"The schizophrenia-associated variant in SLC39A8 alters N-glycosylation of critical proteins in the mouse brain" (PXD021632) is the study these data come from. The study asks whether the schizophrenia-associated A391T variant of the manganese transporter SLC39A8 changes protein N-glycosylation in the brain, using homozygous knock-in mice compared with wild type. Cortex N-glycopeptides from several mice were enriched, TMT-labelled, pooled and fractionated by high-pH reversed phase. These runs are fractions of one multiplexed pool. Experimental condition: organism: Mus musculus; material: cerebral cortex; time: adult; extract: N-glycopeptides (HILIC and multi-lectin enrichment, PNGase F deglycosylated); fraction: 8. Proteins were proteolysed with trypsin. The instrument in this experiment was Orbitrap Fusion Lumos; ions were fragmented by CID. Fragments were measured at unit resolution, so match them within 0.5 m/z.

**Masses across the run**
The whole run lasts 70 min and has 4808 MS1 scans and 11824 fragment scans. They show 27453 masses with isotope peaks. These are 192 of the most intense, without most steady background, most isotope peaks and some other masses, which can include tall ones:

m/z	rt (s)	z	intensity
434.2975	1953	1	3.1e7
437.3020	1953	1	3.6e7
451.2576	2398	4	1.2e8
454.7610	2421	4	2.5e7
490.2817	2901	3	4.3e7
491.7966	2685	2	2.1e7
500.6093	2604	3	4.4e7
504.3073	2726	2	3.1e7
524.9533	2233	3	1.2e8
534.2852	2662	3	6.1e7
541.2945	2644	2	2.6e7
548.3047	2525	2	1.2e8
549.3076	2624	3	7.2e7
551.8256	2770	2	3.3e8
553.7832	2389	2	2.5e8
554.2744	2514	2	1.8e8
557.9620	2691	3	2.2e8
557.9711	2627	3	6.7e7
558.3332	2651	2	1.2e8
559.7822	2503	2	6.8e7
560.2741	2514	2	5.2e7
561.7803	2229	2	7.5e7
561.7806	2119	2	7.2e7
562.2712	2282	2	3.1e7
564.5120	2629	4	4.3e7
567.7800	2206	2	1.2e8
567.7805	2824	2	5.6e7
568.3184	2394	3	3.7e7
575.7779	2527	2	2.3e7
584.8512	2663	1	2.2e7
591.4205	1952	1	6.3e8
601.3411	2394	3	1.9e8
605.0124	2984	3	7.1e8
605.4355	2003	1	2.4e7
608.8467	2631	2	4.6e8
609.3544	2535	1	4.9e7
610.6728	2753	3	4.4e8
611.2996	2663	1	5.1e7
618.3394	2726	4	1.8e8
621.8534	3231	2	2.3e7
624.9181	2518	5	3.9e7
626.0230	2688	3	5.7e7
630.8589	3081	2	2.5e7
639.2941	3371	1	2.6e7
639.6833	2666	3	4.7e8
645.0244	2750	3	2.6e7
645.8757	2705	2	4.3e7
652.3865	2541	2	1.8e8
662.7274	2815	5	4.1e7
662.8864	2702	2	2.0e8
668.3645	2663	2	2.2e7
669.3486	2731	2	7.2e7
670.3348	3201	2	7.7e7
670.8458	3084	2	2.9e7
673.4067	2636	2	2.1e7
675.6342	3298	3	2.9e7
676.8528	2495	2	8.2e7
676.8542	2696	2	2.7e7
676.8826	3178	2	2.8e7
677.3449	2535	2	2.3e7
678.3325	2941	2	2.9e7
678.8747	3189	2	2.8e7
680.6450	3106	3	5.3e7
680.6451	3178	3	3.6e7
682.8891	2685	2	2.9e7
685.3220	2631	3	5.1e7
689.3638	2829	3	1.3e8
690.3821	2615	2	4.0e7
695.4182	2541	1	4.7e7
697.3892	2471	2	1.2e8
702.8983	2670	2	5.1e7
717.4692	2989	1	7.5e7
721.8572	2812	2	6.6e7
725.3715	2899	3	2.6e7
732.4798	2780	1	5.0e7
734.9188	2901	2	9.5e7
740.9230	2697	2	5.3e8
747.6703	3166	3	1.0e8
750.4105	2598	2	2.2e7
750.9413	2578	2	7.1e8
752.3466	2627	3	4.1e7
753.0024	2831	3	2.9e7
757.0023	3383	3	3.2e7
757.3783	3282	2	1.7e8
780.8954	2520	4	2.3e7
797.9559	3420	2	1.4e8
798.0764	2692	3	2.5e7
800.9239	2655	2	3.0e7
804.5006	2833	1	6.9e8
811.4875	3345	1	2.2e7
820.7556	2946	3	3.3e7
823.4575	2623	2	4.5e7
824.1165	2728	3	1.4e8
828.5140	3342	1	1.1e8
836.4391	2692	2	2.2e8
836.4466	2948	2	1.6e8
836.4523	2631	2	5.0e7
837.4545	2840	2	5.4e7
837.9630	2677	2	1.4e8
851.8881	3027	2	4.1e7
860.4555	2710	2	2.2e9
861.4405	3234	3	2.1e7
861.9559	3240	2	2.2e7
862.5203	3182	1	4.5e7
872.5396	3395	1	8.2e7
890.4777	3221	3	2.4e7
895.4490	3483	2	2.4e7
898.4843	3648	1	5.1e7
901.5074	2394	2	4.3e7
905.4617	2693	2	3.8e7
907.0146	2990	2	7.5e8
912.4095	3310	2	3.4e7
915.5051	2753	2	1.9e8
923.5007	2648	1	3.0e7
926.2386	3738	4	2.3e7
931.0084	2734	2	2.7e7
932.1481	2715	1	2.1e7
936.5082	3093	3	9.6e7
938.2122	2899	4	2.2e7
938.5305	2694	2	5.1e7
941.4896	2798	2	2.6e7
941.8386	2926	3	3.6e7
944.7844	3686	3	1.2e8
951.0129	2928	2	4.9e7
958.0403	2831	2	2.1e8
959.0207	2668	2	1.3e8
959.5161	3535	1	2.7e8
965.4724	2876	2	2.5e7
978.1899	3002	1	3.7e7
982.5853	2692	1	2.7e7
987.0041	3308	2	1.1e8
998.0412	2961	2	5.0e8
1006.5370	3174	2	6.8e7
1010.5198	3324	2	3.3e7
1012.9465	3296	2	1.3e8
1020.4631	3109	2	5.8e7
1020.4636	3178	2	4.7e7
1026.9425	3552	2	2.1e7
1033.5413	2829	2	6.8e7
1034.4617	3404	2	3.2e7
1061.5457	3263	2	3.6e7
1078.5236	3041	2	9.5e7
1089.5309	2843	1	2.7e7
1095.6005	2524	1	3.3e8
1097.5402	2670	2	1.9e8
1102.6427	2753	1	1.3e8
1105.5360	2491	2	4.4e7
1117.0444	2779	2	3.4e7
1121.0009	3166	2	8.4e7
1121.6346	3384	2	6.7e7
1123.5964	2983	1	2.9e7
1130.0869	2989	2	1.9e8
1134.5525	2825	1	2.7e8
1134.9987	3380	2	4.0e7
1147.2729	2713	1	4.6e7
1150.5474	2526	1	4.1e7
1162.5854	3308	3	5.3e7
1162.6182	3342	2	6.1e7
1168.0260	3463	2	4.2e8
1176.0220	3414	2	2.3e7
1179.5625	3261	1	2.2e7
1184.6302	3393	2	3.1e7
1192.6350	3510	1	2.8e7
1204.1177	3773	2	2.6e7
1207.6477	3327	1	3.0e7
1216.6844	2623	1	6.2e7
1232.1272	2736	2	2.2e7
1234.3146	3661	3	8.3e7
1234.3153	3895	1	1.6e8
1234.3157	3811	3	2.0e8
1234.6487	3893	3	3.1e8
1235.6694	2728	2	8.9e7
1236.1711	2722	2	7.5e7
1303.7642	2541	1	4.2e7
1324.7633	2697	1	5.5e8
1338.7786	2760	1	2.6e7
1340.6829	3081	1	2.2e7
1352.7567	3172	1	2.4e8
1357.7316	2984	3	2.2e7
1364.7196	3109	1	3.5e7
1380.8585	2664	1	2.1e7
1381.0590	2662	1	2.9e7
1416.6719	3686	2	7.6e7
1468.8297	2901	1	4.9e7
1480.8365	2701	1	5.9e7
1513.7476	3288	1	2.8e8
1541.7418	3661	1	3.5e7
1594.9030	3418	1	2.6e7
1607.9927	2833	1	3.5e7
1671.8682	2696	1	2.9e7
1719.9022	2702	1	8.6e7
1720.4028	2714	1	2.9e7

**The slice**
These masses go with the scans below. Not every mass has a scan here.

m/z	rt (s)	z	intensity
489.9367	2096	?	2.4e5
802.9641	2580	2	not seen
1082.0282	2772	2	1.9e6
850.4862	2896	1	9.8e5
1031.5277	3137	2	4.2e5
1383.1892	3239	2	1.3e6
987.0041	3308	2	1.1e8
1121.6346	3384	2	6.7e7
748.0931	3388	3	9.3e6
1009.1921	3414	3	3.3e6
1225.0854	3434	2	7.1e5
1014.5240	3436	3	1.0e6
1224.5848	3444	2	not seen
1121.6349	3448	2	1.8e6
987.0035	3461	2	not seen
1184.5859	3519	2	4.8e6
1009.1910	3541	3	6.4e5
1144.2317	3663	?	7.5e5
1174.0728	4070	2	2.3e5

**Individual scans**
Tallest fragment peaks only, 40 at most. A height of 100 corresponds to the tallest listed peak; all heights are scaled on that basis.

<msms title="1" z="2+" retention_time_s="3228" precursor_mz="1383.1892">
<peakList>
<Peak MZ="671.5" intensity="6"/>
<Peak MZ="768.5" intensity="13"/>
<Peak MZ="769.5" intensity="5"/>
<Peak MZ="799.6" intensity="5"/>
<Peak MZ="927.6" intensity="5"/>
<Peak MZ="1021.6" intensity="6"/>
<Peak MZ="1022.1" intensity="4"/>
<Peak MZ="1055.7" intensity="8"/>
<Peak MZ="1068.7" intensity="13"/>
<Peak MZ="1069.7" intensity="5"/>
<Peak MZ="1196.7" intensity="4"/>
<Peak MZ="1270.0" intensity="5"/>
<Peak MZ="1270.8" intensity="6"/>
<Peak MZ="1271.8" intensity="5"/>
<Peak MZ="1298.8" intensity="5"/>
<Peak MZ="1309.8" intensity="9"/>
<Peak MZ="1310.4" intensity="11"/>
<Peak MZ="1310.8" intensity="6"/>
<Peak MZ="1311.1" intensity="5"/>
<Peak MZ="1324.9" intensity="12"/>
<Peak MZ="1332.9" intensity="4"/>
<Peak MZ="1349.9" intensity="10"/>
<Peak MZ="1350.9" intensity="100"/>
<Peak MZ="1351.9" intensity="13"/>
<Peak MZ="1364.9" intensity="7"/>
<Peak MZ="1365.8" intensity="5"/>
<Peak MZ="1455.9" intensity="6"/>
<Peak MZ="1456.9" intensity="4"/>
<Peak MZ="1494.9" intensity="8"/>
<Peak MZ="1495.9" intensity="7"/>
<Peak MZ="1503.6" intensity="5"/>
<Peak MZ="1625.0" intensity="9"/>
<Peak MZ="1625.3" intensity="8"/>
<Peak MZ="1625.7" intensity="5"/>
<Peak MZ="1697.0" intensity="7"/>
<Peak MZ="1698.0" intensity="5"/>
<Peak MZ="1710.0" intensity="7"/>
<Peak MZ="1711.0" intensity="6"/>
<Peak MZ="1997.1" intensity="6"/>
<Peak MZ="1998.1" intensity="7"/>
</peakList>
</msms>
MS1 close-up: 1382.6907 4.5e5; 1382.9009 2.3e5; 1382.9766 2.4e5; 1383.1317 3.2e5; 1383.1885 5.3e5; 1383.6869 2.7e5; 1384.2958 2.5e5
Best match: [TMT6plex]-QAIEQQQSQGQLQGQDVFEAFR with an M+1 precursor - 80%
Ion assignments: 671.5 b4, 768.5 y6, 769.5 y6 isotope, 799.6 b5, 927.6 b6, 1055.7 b7, 1068.7 y9, 1069.7 y9 isotope, 1196.7 y10, 1270.8 b9, 1271.8 b9 isotope, 1309.8 b10-H2O or y11, 1455.9 b11, 1456.9 b11 isotope, 1494.9 y13, 1495.9 y13 isotope, 1697.0 b13, 1698.0 b13 isotope, 1710.0 y15, 1711.0 y15 isotope, 1997.1 b16, 1998.1 b16 isotope

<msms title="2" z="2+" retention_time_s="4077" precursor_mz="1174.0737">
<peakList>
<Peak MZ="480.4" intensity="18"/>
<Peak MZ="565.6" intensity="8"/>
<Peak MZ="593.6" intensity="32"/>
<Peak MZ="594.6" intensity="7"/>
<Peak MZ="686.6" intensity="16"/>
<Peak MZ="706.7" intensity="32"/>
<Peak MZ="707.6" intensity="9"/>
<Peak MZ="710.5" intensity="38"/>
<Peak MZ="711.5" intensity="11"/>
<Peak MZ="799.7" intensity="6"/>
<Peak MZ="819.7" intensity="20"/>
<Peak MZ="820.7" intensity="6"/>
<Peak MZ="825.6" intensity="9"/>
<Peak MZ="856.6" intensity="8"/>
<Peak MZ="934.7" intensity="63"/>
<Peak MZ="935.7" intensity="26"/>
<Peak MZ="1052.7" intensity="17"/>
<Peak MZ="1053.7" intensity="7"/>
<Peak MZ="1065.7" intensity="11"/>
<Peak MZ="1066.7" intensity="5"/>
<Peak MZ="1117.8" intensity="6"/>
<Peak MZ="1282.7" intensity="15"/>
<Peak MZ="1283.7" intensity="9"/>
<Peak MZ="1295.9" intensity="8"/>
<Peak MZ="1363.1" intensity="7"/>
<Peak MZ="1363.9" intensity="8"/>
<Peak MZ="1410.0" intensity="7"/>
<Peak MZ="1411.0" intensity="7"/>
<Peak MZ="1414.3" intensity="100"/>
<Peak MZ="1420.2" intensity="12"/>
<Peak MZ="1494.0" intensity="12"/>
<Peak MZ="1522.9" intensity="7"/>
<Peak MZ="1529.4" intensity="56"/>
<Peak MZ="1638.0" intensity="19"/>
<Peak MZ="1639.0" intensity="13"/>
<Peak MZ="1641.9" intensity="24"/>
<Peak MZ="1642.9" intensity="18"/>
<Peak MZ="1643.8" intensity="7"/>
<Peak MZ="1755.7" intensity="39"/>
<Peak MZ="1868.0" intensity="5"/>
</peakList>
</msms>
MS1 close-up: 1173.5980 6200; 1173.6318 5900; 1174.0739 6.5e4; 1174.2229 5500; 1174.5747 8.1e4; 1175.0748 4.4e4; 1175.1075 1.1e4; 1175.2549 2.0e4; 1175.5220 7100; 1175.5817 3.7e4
Best match: [TMT6plex]-SYIILN[Deamidated]MTQ[Deamidated]NIDC[Carbamidomethyl]EVFR - 70%; or [TMT6plex]-SYIILN[Deamidated]MTQN[Deamidated]IDC[Carbamidomethyl]EVFR - 25%
The fragments leave the site open.
Ion assignments, taking the likeliest candidate: 480.4 b2, 565.6 a3, 593.6 b3, 594.6 b3 isotope, 706.7 b4, 710.5 y5, 711.5 y5 isotope, 819.7 b5, 820.7 b5 isotope, 825.6 y6, 934.7 b6, 935.7 b6 isotope, 1052.7 y8, 1053.7 y8 isotope, 1065.7 b7, 1066.7 b7 isotope, 1282.7 y10, 1283.7 y10 isotope, 1295.9 b9, 1410.0 b10, 1411.0 b10 isotope, 1522.9 b11, 1638.0 b12, 1639.0 b12 isotope, 1641.9 y13, 1642.9 y13 isotope, 1868.0 y15

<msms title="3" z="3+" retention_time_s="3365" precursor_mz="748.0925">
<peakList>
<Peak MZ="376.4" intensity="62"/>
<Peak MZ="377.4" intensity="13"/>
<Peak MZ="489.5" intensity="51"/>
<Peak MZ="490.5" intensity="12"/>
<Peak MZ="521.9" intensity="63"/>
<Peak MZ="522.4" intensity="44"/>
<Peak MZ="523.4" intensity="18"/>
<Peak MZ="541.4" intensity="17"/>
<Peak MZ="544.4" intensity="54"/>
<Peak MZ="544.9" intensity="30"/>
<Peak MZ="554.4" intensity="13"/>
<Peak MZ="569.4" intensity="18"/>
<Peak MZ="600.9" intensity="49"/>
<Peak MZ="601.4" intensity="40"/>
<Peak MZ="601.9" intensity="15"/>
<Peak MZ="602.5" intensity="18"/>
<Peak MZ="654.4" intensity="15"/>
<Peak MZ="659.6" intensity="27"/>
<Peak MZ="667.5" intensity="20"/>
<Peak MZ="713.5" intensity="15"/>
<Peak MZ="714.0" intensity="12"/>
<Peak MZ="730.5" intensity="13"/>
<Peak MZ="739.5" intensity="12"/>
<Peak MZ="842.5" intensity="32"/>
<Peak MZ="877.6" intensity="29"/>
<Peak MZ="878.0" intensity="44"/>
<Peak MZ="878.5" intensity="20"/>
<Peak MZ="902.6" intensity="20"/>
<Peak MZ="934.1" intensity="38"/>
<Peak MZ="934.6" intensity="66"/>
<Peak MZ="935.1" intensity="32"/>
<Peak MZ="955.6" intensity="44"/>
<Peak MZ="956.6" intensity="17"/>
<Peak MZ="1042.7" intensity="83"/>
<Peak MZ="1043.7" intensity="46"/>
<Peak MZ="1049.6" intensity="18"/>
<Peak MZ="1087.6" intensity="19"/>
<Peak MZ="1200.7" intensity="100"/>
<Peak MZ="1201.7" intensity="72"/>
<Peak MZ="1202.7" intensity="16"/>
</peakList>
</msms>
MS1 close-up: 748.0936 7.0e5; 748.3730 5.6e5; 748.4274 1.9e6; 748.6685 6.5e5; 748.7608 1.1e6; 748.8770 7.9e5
Best match: [TMT6plex]-N[Deamidated]N[Deamidated]VTEIQGIPGAASGLIK[TMT6plex] - 80%
Ion assignments: 376.4 y1, 377.4 y1 isotope, 489.5 y2, 490.5 y2 isotope, 521.9 y9²⁺, 541.4 b3-H2O, 569.4 y10-H2O²⁺, 600.9 b9²⁺, 602.5 y3, 659.6 y4, 713.5 b12²⁺, 842.5 y15²⁺, 877.6 b16²⁺, 902.6 b6, 934.1 b17²⁺, 1042.7 y9, 1043.7 y9 isotope, 1087.6 b8, 1200.7 b9, 1201.7 b9 isotope

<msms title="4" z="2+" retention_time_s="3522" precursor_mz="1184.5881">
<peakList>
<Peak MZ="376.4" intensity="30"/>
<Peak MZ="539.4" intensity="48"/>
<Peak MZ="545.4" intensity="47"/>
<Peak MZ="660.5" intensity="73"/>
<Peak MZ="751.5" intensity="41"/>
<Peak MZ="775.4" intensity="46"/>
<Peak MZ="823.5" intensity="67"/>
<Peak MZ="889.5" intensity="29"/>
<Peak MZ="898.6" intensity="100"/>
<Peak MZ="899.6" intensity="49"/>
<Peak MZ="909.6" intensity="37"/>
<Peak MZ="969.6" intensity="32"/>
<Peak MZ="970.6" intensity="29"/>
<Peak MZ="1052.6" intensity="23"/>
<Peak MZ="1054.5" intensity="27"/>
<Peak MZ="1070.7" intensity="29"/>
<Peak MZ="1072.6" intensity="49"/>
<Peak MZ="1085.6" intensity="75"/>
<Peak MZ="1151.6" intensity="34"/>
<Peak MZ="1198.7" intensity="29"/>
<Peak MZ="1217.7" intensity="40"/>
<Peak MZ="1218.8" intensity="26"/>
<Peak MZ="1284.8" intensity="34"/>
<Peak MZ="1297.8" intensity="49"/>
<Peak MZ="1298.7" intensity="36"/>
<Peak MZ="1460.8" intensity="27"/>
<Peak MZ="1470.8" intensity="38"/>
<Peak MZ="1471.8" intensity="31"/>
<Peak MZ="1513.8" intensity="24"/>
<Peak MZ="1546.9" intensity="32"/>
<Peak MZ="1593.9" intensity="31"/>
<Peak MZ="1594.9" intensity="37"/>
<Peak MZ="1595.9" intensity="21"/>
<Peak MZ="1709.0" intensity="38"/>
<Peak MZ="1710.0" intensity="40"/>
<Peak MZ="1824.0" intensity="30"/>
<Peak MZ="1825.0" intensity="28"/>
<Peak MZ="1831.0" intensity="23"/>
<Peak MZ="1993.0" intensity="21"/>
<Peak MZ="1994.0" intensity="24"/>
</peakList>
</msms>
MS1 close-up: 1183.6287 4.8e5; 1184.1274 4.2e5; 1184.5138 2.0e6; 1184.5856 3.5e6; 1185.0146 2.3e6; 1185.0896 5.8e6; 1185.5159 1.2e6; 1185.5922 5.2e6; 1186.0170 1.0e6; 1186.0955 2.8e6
Best match: [TMT6plex]-SLDN[Deamidated]DNYVFTAPYFN[Deamidated]K[TMT6plex] - 98%
Ion assignments: 376.4 y1, 545.4 b3, 660.5 b4, 775.4 b5, 889.5 b6, 898.6 y5, 899.6 y5 isotope, 969.6 y6, 1052.6 b7, 1070.7 y7, 1151.6 b8, 1217.7 y8, 1218.8 y8 isotope, 1470.8 b11, 1471.8 b11 isotope, 1593.9 y11, 1594.9 y11 isotope, 1709.0 y12, 1710.0 y12 isotope, 1824.0 y13, 1825.0 y13 isotope, 1993.0 b15, 1994.0 b15 isotope

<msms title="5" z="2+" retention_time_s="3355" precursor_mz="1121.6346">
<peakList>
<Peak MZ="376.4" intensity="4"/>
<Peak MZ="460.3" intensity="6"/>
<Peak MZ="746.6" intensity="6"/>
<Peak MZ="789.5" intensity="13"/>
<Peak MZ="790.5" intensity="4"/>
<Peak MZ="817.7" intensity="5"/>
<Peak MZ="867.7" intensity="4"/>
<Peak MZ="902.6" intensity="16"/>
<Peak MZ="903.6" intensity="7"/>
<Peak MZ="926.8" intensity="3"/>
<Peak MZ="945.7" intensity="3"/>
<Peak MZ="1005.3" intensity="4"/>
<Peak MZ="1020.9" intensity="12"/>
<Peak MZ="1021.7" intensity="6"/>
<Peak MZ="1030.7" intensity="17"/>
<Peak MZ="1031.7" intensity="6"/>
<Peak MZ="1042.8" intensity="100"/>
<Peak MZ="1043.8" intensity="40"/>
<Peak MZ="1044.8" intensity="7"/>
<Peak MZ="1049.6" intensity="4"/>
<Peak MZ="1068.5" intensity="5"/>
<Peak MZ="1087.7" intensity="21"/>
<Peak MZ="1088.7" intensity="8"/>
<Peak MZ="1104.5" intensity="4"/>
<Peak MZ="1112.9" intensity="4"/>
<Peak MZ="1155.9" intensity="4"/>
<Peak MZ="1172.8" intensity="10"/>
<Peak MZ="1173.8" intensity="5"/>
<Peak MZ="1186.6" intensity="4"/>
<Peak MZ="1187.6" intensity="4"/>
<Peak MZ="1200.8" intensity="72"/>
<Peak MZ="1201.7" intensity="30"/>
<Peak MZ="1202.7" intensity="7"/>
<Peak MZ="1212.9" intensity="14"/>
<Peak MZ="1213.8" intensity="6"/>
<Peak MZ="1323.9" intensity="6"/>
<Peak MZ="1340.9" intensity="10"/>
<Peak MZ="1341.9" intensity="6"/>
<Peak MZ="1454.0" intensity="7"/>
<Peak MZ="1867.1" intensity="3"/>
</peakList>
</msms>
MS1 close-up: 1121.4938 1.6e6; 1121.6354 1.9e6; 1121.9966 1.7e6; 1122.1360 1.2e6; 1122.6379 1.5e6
Best match: [TMT6plex]-N[Deamidated]N[Deamidated]VTEIQGIPGAASGLIK[TMT6plex] - 98%
Ion assignments: 376.4 y1, 460.3 b2, 746.6 y5, 789.5 b5, 790.5 b5 isotope, 817.7 y6, 902.6 b6, 903.6 b6 isotope, 945.7 y8, 1030.7 b7, 1031.7 b7 isotope, 1042.8 y9, 1043.8 y9 isotope, 1087.7 b8, 1088.7 b8 isotope, 1112.9 parent-H2O²⁺, 1155.9 y10, 1172.8 a9, 1200.8 b9, 1201.7 b9 isotope, 1212.9 y11, 1213.8 y11 isotope, 1323.9 y12-NH3, 1340.9 y12, 1341.9 y12 isotope, 1454.0 y13, 1867.1 b17

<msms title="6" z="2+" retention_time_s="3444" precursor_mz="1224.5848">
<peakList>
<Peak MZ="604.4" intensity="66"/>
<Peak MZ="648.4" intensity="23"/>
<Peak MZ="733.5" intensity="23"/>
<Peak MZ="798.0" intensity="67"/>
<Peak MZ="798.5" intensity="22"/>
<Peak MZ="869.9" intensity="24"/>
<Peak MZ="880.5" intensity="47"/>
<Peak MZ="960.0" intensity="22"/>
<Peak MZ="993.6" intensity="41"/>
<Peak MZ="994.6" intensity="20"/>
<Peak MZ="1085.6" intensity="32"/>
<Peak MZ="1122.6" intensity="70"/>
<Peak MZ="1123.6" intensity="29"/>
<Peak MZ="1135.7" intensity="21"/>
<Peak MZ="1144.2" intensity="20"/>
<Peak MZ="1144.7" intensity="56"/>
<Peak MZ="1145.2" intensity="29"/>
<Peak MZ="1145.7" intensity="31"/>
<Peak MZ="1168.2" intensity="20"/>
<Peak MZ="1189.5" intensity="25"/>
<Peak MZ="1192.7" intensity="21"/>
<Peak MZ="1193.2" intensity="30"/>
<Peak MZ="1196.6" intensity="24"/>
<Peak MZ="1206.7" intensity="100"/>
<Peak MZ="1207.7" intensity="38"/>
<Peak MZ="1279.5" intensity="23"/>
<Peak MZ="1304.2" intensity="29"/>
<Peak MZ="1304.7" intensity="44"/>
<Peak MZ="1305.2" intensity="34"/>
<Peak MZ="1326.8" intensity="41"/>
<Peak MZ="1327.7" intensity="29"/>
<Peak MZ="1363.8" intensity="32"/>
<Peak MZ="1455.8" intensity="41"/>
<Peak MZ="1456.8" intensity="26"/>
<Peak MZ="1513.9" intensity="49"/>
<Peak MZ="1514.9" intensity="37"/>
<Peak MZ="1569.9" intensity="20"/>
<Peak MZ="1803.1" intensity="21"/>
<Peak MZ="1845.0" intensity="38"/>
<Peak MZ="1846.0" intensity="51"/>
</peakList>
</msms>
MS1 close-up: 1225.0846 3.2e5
Best match: [TMT6plex]-QMDEFIEIQSSTGTWYQR - 90%
Ion assignments: 604.4 b3, 733.5 b4, 880.5 b5, 993.6 b6, 994.6 b6 isotope, 1085.6 y9, 1122.6 b7, 1123.6 b7 isotope, 1196.6 y10-NH3, 1326.8 y11, 1327.7 y11 isotope, 1363.8 b9, 1455.8 y12, 1456.8 y12 isotope, 1845.0 y15, 1846.0 y15 isotope

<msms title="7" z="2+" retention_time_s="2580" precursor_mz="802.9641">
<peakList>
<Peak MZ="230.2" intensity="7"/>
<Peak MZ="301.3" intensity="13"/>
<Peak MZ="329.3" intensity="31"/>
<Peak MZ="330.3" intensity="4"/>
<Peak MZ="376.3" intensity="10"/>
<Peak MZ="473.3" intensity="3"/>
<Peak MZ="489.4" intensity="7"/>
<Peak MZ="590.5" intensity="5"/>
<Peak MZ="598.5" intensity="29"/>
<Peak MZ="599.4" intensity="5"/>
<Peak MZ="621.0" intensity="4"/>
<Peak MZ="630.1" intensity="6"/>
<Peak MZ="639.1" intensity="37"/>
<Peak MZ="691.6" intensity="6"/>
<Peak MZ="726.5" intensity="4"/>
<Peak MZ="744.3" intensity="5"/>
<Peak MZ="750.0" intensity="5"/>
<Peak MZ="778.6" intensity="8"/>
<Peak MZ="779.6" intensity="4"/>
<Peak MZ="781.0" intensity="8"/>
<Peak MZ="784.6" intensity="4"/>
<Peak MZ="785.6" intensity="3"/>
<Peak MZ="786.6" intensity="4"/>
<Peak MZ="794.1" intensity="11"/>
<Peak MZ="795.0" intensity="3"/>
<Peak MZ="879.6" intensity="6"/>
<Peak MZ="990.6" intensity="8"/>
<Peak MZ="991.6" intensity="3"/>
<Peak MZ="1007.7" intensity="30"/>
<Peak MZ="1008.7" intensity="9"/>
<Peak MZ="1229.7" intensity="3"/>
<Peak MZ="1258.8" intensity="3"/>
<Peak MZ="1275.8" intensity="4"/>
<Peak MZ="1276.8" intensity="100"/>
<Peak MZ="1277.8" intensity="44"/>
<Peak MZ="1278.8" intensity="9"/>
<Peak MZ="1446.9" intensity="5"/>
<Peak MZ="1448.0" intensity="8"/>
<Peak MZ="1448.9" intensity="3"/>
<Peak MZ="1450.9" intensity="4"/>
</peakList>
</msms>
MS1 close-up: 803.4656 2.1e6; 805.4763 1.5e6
Best match: [TMT6plex]-VPGN[Deamidated]QTSTTLK[TMT6plex] - 98%
Ion assignments: 301.3 a1, 329.3 b1, 376.3 y1, 489.4 y2, 590.5 y3, 598.5 b4, 599.4 b4 isotope, 630.1 y10-H2O²⁺, 639.1 y10²⁺, 691.6 y4, 726.5 b5, 778.6 y5, 779.6 y5 isotope, 794.1 parent-H2O²⁺, 879.6 y6, 990.6 y7-NH3, 991.6 y7-NH3 isotope, 1007.7 y7, 1008.7 y7 isotope, 1229.7 b10, 1258.8 y10-H2O, 1276.8 y10, 1277.8 y10 isotope

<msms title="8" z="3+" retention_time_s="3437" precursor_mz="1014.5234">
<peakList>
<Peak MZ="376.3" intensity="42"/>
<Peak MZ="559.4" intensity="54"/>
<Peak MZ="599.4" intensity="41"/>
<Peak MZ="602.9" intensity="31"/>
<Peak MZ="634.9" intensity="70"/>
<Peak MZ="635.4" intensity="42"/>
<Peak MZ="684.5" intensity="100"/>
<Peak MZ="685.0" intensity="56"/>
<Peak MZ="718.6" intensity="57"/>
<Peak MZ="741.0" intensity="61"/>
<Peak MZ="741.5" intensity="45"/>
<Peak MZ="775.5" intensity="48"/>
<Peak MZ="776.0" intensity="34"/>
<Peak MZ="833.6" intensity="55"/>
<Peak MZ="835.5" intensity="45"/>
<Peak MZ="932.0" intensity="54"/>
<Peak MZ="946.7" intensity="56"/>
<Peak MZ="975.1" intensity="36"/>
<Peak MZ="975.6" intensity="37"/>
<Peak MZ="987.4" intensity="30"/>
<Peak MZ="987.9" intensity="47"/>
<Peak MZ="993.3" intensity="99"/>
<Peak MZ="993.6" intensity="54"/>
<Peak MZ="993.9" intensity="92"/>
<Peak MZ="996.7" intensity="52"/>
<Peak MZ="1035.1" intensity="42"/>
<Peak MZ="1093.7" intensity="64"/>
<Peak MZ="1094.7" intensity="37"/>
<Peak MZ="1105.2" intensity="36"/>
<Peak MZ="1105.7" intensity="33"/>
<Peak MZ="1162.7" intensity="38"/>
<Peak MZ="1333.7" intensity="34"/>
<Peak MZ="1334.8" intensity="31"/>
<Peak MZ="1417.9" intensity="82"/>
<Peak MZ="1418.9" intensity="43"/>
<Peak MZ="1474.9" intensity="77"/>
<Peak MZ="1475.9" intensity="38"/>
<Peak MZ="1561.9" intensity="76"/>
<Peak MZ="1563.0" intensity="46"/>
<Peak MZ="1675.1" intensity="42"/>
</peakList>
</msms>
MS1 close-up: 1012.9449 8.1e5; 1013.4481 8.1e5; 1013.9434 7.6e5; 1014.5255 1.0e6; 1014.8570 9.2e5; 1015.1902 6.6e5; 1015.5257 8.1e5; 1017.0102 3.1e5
Best match: [TMT6plex]-VDDEM[Oxidation]PQHAVLSGPNLFIN[Deamidated]NLN[Deamidated]K[TMT6plex] - 80%; or [TMT6plex]-VDDEM[Oxidation]PQHAVLSGPNLFIN[Deamidated]N[Deamidated]LNK[TMT6plex] - 15%
The fragments leave the site open.
Ion assignments, taking the likeliest candidate: 376.3 y1, 559.4 b3, 599.4 b8²⁺, 634.9 b9²⁺, 684.5 b10²⁺, 718.6 y4, 741.0 b11²⁺, 833.6 y5, 835.5 b5, 946.7 y6, 975.1 b16²⁺, 1093.7 y7, 1094.7 y7 isotope, 1105.2 b18²⁺, 1162.7 b19²⁺, 1333.7 b22²⁺, 1417.9 y10, 1418.9 y10 isotope, 1474.9 y11, 1475.9 y11 isotope, 1561.9 y12, 1563.0 y12 isotope, 1675.1 y13

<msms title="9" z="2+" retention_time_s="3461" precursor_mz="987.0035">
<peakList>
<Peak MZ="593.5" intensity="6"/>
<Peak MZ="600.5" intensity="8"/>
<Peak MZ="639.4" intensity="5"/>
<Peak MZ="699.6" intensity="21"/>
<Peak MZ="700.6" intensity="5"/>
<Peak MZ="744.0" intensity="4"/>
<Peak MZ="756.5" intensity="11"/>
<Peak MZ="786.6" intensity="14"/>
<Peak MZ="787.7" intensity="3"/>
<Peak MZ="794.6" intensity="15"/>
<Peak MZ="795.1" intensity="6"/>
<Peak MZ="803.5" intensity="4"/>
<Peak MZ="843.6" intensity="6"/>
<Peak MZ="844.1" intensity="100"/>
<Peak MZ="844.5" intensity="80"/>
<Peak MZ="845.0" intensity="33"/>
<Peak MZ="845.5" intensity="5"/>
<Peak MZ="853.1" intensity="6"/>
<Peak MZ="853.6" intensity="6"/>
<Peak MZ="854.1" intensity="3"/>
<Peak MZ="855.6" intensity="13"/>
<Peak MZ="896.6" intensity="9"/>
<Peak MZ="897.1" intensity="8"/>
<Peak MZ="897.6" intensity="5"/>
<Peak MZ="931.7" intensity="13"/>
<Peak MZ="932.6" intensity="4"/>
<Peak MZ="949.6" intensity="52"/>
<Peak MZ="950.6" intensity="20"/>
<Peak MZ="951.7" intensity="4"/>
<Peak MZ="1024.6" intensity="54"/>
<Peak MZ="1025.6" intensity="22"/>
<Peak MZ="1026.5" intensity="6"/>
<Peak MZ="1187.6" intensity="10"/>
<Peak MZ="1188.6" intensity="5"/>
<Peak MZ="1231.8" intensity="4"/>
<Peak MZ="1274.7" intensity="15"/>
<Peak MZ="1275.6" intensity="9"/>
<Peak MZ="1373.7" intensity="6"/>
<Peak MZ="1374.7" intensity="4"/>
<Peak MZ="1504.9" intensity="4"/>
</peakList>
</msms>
Best match: [TMT6plex]-LSAVVSYPNADSATVSY - 90%
Ion assignments: 600.5 b4, 699.6 b5, 700.6 b5 isotope, 786.6 b6, 787.7 b6 isotope, 931.7 b7-H2O, 949.6 b7, 950.6 b7 isotope, 1024.6 y10, 1025.6 y10 isotope, 1187.6 y11, 1188.6 y11 isotope, 1231.8 b10, 1274.7 y12, 1275.6 y12 isotope, 1373.7 y13, 1374.7 y13 isotope, 1504.9 b13

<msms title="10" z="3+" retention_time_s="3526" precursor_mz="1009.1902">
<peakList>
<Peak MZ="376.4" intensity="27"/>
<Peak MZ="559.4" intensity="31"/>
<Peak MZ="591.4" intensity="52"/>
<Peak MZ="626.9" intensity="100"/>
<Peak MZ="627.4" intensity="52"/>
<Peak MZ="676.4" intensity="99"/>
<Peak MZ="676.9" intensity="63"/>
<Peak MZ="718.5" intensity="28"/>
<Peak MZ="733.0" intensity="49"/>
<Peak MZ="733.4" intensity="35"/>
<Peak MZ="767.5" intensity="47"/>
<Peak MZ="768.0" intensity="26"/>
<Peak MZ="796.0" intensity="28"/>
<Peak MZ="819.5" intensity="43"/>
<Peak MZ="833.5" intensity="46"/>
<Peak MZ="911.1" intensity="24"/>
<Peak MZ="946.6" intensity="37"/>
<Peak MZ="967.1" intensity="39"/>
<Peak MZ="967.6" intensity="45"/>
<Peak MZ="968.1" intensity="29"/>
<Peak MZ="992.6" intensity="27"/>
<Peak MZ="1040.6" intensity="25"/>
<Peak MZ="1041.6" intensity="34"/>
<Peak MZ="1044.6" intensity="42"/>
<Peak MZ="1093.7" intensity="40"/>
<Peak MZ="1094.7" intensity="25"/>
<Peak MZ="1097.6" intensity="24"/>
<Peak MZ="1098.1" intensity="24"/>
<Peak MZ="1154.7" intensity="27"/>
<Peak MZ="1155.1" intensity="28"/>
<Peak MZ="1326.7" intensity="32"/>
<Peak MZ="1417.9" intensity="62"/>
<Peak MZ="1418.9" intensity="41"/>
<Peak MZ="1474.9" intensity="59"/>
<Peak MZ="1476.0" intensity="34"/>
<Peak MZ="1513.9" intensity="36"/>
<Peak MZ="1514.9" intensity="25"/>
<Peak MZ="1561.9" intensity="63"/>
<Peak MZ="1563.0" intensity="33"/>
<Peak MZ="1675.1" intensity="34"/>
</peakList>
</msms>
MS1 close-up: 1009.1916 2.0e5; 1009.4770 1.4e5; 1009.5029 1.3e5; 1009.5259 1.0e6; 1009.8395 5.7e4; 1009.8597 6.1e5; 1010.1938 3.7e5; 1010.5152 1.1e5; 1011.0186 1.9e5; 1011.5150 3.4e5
Best match: [TMT6plex]-VDDEMPQHAVLSGPNLFIN[Deamidated]NLN[Deamidated]K[TMT6plex] - 50%; or [TMT6plex]-VDDEMPQHAVLSGPNLFIN[Deamidated]N[Deamidated]LNK[TMT6plex] - 45%
The fragments leave the site open.
Ion assignments, taking the likeliest candidate: 376.4 y1, 559.4 b3, 591.4 b8²⁺, 626.9 b9²⁺, 676.4 b10²⁺, 718.5 y4, 733.0 b11²⁺, 767.5 b12-H2O²⁺, 796.0 b13-H2O²⁺, 819.5 b5, 833.5 y5, 946.6 y6, 967.1 b16²⁺, 1040.6 b17²⁺, 1044.6 b7, 1093.7 y7, 1094.7 y7 isotope, 1154.7 b19²⁺, 1417.9 y10, 1418.9 y10 isotope, 1474.9 y11, 1476.0 y11 isotope, 1561.9 y12, 1563.0 y12 isotope, 1675.1 y13

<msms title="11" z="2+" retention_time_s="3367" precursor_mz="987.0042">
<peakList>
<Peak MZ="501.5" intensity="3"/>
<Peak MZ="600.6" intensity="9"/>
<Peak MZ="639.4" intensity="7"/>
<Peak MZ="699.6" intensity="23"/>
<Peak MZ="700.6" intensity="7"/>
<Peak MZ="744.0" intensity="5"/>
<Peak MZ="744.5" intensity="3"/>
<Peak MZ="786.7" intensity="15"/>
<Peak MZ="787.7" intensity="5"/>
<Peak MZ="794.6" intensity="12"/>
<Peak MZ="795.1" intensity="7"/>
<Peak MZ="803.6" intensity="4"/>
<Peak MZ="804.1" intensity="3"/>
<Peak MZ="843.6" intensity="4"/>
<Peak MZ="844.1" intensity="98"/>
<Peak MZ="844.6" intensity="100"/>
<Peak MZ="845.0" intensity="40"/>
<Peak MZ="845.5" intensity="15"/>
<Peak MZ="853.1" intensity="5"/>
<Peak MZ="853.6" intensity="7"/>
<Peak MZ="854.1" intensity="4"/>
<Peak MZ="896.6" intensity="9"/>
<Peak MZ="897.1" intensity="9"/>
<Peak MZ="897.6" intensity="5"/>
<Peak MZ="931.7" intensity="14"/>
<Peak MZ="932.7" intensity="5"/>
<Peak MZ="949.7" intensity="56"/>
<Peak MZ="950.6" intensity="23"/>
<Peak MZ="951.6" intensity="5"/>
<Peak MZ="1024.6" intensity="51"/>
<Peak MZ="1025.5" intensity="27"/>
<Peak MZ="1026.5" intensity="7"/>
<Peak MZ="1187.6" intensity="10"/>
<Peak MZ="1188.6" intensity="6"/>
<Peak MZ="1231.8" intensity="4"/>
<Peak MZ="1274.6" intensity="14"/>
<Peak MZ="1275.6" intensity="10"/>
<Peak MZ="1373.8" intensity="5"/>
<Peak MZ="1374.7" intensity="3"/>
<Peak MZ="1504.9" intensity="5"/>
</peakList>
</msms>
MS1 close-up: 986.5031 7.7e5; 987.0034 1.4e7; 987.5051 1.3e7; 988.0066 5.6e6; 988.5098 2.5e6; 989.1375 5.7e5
Same precursor as scan 9, but 2 min earlier. The peaks in common include scan 9's b6, b7, b10, b13, y10, y11, y12 and y13.
Best match: [TMT6plex]-LSAVVSYPNADSATVSY - 90%
Ion assignments: 501.5 b3, 600.6 b4, 699.6 b5, 700.6 b5 isotope, 786.7 b6, 787.7 b6 isotope, 931.7 b7-H2O, 949.7 b7, 950.6 b7 isotope, 1024.6 y10, 1025.5 y10 isotope, 1187.6 y11, 1188.6 y11 isotope, 1231.8 b10, 1274.6 y12, 1275.6 y12 isotope, 1373.8 y13, 1374.7 y13 isotope, 1504.9 b13

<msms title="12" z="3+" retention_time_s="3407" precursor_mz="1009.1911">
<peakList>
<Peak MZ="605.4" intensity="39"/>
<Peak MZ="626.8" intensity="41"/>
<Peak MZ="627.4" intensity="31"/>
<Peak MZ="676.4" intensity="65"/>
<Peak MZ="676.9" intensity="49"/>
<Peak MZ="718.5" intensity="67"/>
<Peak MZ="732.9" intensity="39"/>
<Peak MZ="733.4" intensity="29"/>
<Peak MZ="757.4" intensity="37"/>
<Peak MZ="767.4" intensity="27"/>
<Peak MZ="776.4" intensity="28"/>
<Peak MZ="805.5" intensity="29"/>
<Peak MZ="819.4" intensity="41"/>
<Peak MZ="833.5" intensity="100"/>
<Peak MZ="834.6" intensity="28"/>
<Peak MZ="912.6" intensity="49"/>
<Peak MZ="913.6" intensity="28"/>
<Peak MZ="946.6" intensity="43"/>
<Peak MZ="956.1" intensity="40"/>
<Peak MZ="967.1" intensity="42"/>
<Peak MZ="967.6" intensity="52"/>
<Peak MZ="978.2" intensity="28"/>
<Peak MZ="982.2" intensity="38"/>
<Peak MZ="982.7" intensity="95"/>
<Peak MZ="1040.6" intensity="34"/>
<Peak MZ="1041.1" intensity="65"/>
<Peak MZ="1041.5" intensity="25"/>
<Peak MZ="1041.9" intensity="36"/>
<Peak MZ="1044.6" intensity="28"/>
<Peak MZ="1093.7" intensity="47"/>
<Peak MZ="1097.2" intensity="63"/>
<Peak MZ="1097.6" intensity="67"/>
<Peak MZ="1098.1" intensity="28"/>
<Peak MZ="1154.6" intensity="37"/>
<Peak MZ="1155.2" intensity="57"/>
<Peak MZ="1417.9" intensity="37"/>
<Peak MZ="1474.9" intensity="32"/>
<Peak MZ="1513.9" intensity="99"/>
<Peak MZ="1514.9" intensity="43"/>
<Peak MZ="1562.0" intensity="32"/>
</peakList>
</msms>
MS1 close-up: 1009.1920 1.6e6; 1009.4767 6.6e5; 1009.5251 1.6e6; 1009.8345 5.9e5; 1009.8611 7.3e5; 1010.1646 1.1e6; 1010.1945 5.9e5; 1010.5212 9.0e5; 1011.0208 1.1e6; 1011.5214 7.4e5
Best match: [TMT6plex]-VDDEMPQHAVLSGPNLFIN[Deamidated]N[Deamidated]LNK[TMT6plex] - 50%; or [TMT6plex]-VDDEMPQHAVLSGPNLFIN[Deamidated]NLN[Deamidated]K[TMT6plex] - 45%
The fragments leave the site open.
Ion assignments, taking the likeliest candidate: 626.8 b9²⁺, 676.4 b10²⁺, 718.5 y4, 732.9 b11²⁺, 767.4 b12-H2O²⁺, 776.4 b12²⁺, 819.4 b5, 833.5 y5, 834.6 y5 isotope, 946.6 y6, 967.1 b16²⁺, 1040.6 b17²⁺, 1044.6 b7, 1093.7 y7, 1097.2 b18²⁺, 1154.6 b19²⁺, 1417.9 y10, 1474.9 y11, 1562.0 y12

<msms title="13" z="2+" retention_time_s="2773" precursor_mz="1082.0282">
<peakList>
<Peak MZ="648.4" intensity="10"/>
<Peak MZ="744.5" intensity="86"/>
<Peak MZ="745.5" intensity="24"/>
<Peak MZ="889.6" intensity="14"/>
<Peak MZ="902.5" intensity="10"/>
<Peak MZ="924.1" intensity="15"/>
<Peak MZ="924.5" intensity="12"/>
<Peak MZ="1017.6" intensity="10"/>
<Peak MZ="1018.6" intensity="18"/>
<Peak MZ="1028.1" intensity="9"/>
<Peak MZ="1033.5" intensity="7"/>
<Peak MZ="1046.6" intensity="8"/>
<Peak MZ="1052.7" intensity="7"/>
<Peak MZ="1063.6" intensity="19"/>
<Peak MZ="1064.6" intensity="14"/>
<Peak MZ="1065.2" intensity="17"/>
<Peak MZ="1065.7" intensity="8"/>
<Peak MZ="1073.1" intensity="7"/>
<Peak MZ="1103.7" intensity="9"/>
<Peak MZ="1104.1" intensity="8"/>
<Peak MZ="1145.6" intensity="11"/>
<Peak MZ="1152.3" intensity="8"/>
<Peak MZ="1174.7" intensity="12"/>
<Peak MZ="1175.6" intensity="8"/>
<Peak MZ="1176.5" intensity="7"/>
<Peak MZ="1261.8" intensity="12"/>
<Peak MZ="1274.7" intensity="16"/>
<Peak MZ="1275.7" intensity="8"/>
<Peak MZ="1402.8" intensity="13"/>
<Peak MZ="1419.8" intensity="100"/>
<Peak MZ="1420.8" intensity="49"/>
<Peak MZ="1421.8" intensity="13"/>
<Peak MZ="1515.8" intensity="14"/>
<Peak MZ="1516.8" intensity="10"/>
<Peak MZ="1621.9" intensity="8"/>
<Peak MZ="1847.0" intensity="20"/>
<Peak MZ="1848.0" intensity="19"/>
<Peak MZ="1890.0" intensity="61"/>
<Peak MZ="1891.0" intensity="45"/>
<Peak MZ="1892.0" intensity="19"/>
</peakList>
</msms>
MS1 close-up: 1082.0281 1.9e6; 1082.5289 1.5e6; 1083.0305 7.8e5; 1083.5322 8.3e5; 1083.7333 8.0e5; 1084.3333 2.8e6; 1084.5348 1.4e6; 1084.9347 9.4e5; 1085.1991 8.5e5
Best match: [TMT6plex]-SPQSN[Deamidated]GTSGVEQIC[Carbamidomethyl]VDVR - 98%
Ion assignments: 648.4 y5, 744.5 b5, 745.5 b5 isotope, 889.6 y7, 902.5 b7, 924.1 y17²⁺, 1018.6 y8, 1046.6 b9, 1073.1 parent-H2O²⁺, 1145.6 b10, 1174.7 y10, 1175.6 y10 isotope, 1261.8 y11, 1274.7 b11, 1275.7 b11 isotope, 1402.8 b12, 1419.8 y13, 1420.8 y13 isotope, 1515.8 b13, 1621.9 y15, 1847.0 y17, 1848.0 y17 isotope, 1890.0 b16, 1891.0 b16 isotope

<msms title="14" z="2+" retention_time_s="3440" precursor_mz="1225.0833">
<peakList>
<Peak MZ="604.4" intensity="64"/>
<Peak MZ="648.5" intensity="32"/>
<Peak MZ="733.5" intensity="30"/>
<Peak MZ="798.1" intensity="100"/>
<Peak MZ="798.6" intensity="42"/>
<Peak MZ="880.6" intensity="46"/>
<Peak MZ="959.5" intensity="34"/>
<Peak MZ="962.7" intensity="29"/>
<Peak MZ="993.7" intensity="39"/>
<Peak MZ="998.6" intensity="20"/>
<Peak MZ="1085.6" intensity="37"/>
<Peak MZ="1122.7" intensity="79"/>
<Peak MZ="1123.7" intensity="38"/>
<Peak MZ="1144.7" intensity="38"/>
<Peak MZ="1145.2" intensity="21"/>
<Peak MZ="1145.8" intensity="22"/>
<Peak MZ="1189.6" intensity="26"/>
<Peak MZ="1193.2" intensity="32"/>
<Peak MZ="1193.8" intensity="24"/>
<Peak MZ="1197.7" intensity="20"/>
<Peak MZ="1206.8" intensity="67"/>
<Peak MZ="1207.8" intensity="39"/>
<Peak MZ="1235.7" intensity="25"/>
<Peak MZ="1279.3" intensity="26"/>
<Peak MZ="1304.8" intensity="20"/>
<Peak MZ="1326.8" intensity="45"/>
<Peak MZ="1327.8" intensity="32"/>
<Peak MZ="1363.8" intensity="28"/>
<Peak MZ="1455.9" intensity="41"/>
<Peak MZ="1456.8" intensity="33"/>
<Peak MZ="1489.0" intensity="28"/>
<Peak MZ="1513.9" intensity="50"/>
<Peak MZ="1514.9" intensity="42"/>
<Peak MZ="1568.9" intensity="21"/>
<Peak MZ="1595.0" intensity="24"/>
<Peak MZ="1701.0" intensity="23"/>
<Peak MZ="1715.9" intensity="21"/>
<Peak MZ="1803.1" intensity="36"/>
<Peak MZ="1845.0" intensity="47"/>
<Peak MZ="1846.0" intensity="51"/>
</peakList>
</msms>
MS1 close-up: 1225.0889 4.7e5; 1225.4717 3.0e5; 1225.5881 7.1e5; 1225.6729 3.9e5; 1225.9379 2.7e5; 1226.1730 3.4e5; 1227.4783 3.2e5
Best match: [TMT6plex]-QMDEFIEIQSSTGTWYQR with an M+1 precursor - 90%
Ion assignments: 604.4 b3, 733.5 b4, 880.6 b5, 993.7 b6, 998.6 y8, 1085.6 y9, 1122.7 b7, 1123.7 b7 isotope, 1235.7 b8, 1326.8 y11, 1327.8 y11 isotope, 1363.8 b9, 1455.9 y12, 1456.8 y12 isotope, 1568.9 y13, 1715.9 y14, 1845.0 y15, 1846.0 y15 isotope

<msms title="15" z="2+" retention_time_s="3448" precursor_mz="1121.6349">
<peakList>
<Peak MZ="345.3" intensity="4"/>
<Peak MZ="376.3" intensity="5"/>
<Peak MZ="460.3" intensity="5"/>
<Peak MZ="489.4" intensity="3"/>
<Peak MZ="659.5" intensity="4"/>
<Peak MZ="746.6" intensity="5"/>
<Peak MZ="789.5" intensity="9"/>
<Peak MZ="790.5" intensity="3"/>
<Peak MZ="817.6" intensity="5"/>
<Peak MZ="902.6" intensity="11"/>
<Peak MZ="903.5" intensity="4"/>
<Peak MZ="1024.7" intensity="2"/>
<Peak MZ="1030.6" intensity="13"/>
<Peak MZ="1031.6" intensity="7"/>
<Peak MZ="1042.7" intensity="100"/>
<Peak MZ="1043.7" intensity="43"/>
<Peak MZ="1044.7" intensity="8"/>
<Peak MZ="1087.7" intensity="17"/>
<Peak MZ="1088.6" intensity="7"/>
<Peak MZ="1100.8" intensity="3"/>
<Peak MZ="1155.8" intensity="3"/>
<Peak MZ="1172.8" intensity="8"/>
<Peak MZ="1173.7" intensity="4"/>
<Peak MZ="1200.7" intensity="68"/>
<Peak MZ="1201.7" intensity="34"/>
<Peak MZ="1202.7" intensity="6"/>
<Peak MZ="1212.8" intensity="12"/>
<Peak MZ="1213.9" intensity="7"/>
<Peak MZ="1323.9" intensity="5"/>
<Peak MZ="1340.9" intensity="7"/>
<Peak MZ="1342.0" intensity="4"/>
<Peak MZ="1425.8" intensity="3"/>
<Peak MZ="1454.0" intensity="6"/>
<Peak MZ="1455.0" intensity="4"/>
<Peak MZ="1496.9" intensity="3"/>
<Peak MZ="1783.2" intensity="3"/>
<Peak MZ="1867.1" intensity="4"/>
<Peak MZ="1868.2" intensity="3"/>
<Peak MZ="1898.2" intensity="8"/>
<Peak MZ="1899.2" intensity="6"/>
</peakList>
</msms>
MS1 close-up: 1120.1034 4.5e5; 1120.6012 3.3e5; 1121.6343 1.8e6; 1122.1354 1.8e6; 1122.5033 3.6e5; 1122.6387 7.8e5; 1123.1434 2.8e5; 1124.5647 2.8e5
Same precursor as scan 5, but 2 min later. The peaks in common include that scan's y1, y5, y6, y9, y10, y11, y12 and y13.
Best match: [TMT6plex]-N[Deamidated]N[Deamidated]VTEIQGIPGAASGLIK[TMT6plex] - 99%
Ion assignments: 345.3 b1, 376.3 y1, 460.3 b2, 489.4 y2, 659.5 y4, 746.6 y5, 789.5 b5, 790.5 b5 isotope, 817.6 y6, 902.6 b6, 903.5 b6 isotope, 1024.7 y9-H2O, 1030.6 b7, 1031.6 b7 isotope, 1042.7 y9, 1043.7 y9 isotope, 1087.7 b8, 1088.6 b8 isotope, 1155.8 y10, 1172.8 a9, 1200.7 b9, 1201.7 b9 isotope, 1212.8 y11, 1213.9 y11 isotope, 1323.9 y12-NH3, 1340.9 y12, 1342.0 y12 isotope, 1425.8 b12, 1454.0 y13, 1455.0 y13 isotope, 1496.9 b13, 1783.2 y16, 1867.1 b17, 1868.2 b17 isotope, 1898.2 y17, 1899.2 y17 isotope

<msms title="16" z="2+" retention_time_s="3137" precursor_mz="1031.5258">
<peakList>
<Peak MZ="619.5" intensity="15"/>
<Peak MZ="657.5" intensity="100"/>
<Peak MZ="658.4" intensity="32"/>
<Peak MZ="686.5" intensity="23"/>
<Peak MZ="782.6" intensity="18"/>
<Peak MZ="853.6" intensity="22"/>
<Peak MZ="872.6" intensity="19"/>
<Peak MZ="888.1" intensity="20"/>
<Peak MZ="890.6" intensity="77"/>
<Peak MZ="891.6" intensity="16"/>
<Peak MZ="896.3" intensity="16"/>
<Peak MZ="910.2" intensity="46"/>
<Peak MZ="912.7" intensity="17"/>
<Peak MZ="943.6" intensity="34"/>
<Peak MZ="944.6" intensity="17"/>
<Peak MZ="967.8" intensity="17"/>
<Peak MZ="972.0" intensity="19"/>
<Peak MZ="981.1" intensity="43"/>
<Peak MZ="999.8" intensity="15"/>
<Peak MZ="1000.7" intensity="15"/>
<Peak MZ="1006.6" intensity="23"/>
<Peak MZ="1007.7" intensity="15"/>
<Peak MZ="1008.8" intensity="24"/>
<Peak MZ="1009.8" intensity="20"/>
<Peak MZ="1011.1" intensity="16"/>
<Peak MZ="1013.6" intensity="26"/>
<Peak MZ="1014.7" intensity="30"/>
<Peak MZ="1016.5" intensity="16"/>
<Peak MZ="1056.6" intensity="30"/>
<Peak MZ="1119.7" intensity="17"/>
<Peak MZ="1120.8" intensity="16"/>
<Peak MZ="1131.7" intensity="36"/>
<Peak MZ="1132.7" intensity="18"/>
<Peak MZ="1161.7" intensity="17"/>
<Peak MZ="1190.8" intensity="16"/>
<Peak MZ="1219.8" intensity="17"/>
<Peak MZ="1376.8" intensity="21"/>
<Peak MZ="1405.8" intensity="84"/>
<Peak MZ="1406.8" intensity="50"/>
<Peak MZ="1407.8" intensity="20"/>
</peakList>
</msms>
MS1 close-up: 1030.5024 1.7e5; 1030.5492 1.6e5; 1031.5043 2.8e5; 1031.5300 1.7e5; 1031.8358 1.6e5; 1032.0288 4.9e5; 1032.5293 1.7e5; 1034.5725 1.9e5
Best match: [TMT6plex]-AEQQWALYADGSIRPQ - 90%
Ion assignments: 657.5 y6, 658.4 y6 isotope, 686.5 b4, 872.6 b5, 910.2 b14²⁺, 943.6 b6, 944.6 b6 isotope, 1006.6 y9, 1007.7 y9 isotope, 1056.6 b7, 1119.7 y10, 1190.8 y11, 1219.8 b8, 1376.8 y12, 1405.8 b10, 1406.8 b10 isotope

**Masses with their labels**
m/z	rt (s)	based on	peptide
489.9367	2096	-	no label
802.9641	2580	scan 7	[TMT6plex]-VPGN[Deamidated]QTSTTLK[TMT6plex]
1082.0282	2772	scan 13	[TMT6plex]-SPQSN[Deamidated]GTSGVEQIC[Carbamidomethyl]VDVR
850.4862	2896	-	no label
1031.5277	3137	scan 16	[TMT6plex]-AEQQWALYADGSIRPQ
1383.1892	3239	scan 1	[TMT6plex]-QAIEQQQSQGQLQGQDVFEAFR with an M+1 precursor (uncertain)
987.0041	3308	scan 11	[TMT6plex]-LSAVVSYPNADSATVSY
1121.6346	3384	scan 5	[TMT6plex]-N[Deamidated]N[Deamidated]VTEIQGIPGAASGLIK[TMT6plex]
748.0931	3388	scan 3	[TMT6plex]-N[Deamidated]N[Deamidated]VTEIQGIPGAASGLIK[TMT6plex] (uncertain)
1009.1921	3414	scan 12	[TMT6plex]-VDDEMPQHAVLSGPNLFIN[Deamidated]N[Deamidated]LNK[TMT6plex] (site uncertain)
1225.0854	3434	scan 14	[TMT6plex]-QMDEFIEIQSSTGTWYQR with an M+1 precursor
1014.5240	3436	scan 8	[TMT6plex]-VDDEM[Oxidation]PQHAVLSGPNLFIN[Deamidated]NLN[Deamidated]K[TMT6plex] (site uncertain)
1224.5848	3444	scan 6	[TMT6plex]-QMDEFIEIQSSTGTWYQR
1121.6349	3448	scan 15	[TMT6plex]-N[Deamidated]N[Deamidated]VTEIQGIPGAASGLIK[TMT6plex]
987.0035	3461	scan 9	[TMT6plex]-LSAVVSYPNADSATVSY
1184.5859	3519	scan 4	[TMT6plex]-SLDN[Deamidated]DNYVFTAPYFN[Deamidated]K[TMT6plex]
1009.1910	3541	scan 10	[TMT6plex]-VDDEMPQHAVLSGPNLFIN[Deamidated]NLN[Deamidated]K[TMT6plex] (site uncertain)
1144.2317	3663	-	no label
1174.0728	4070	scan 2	[TMT6plex]-SYIILN[Deamidated]MTQ[Deamidated]NIDC[Carbamidomethyl]EVFR (site uncertain)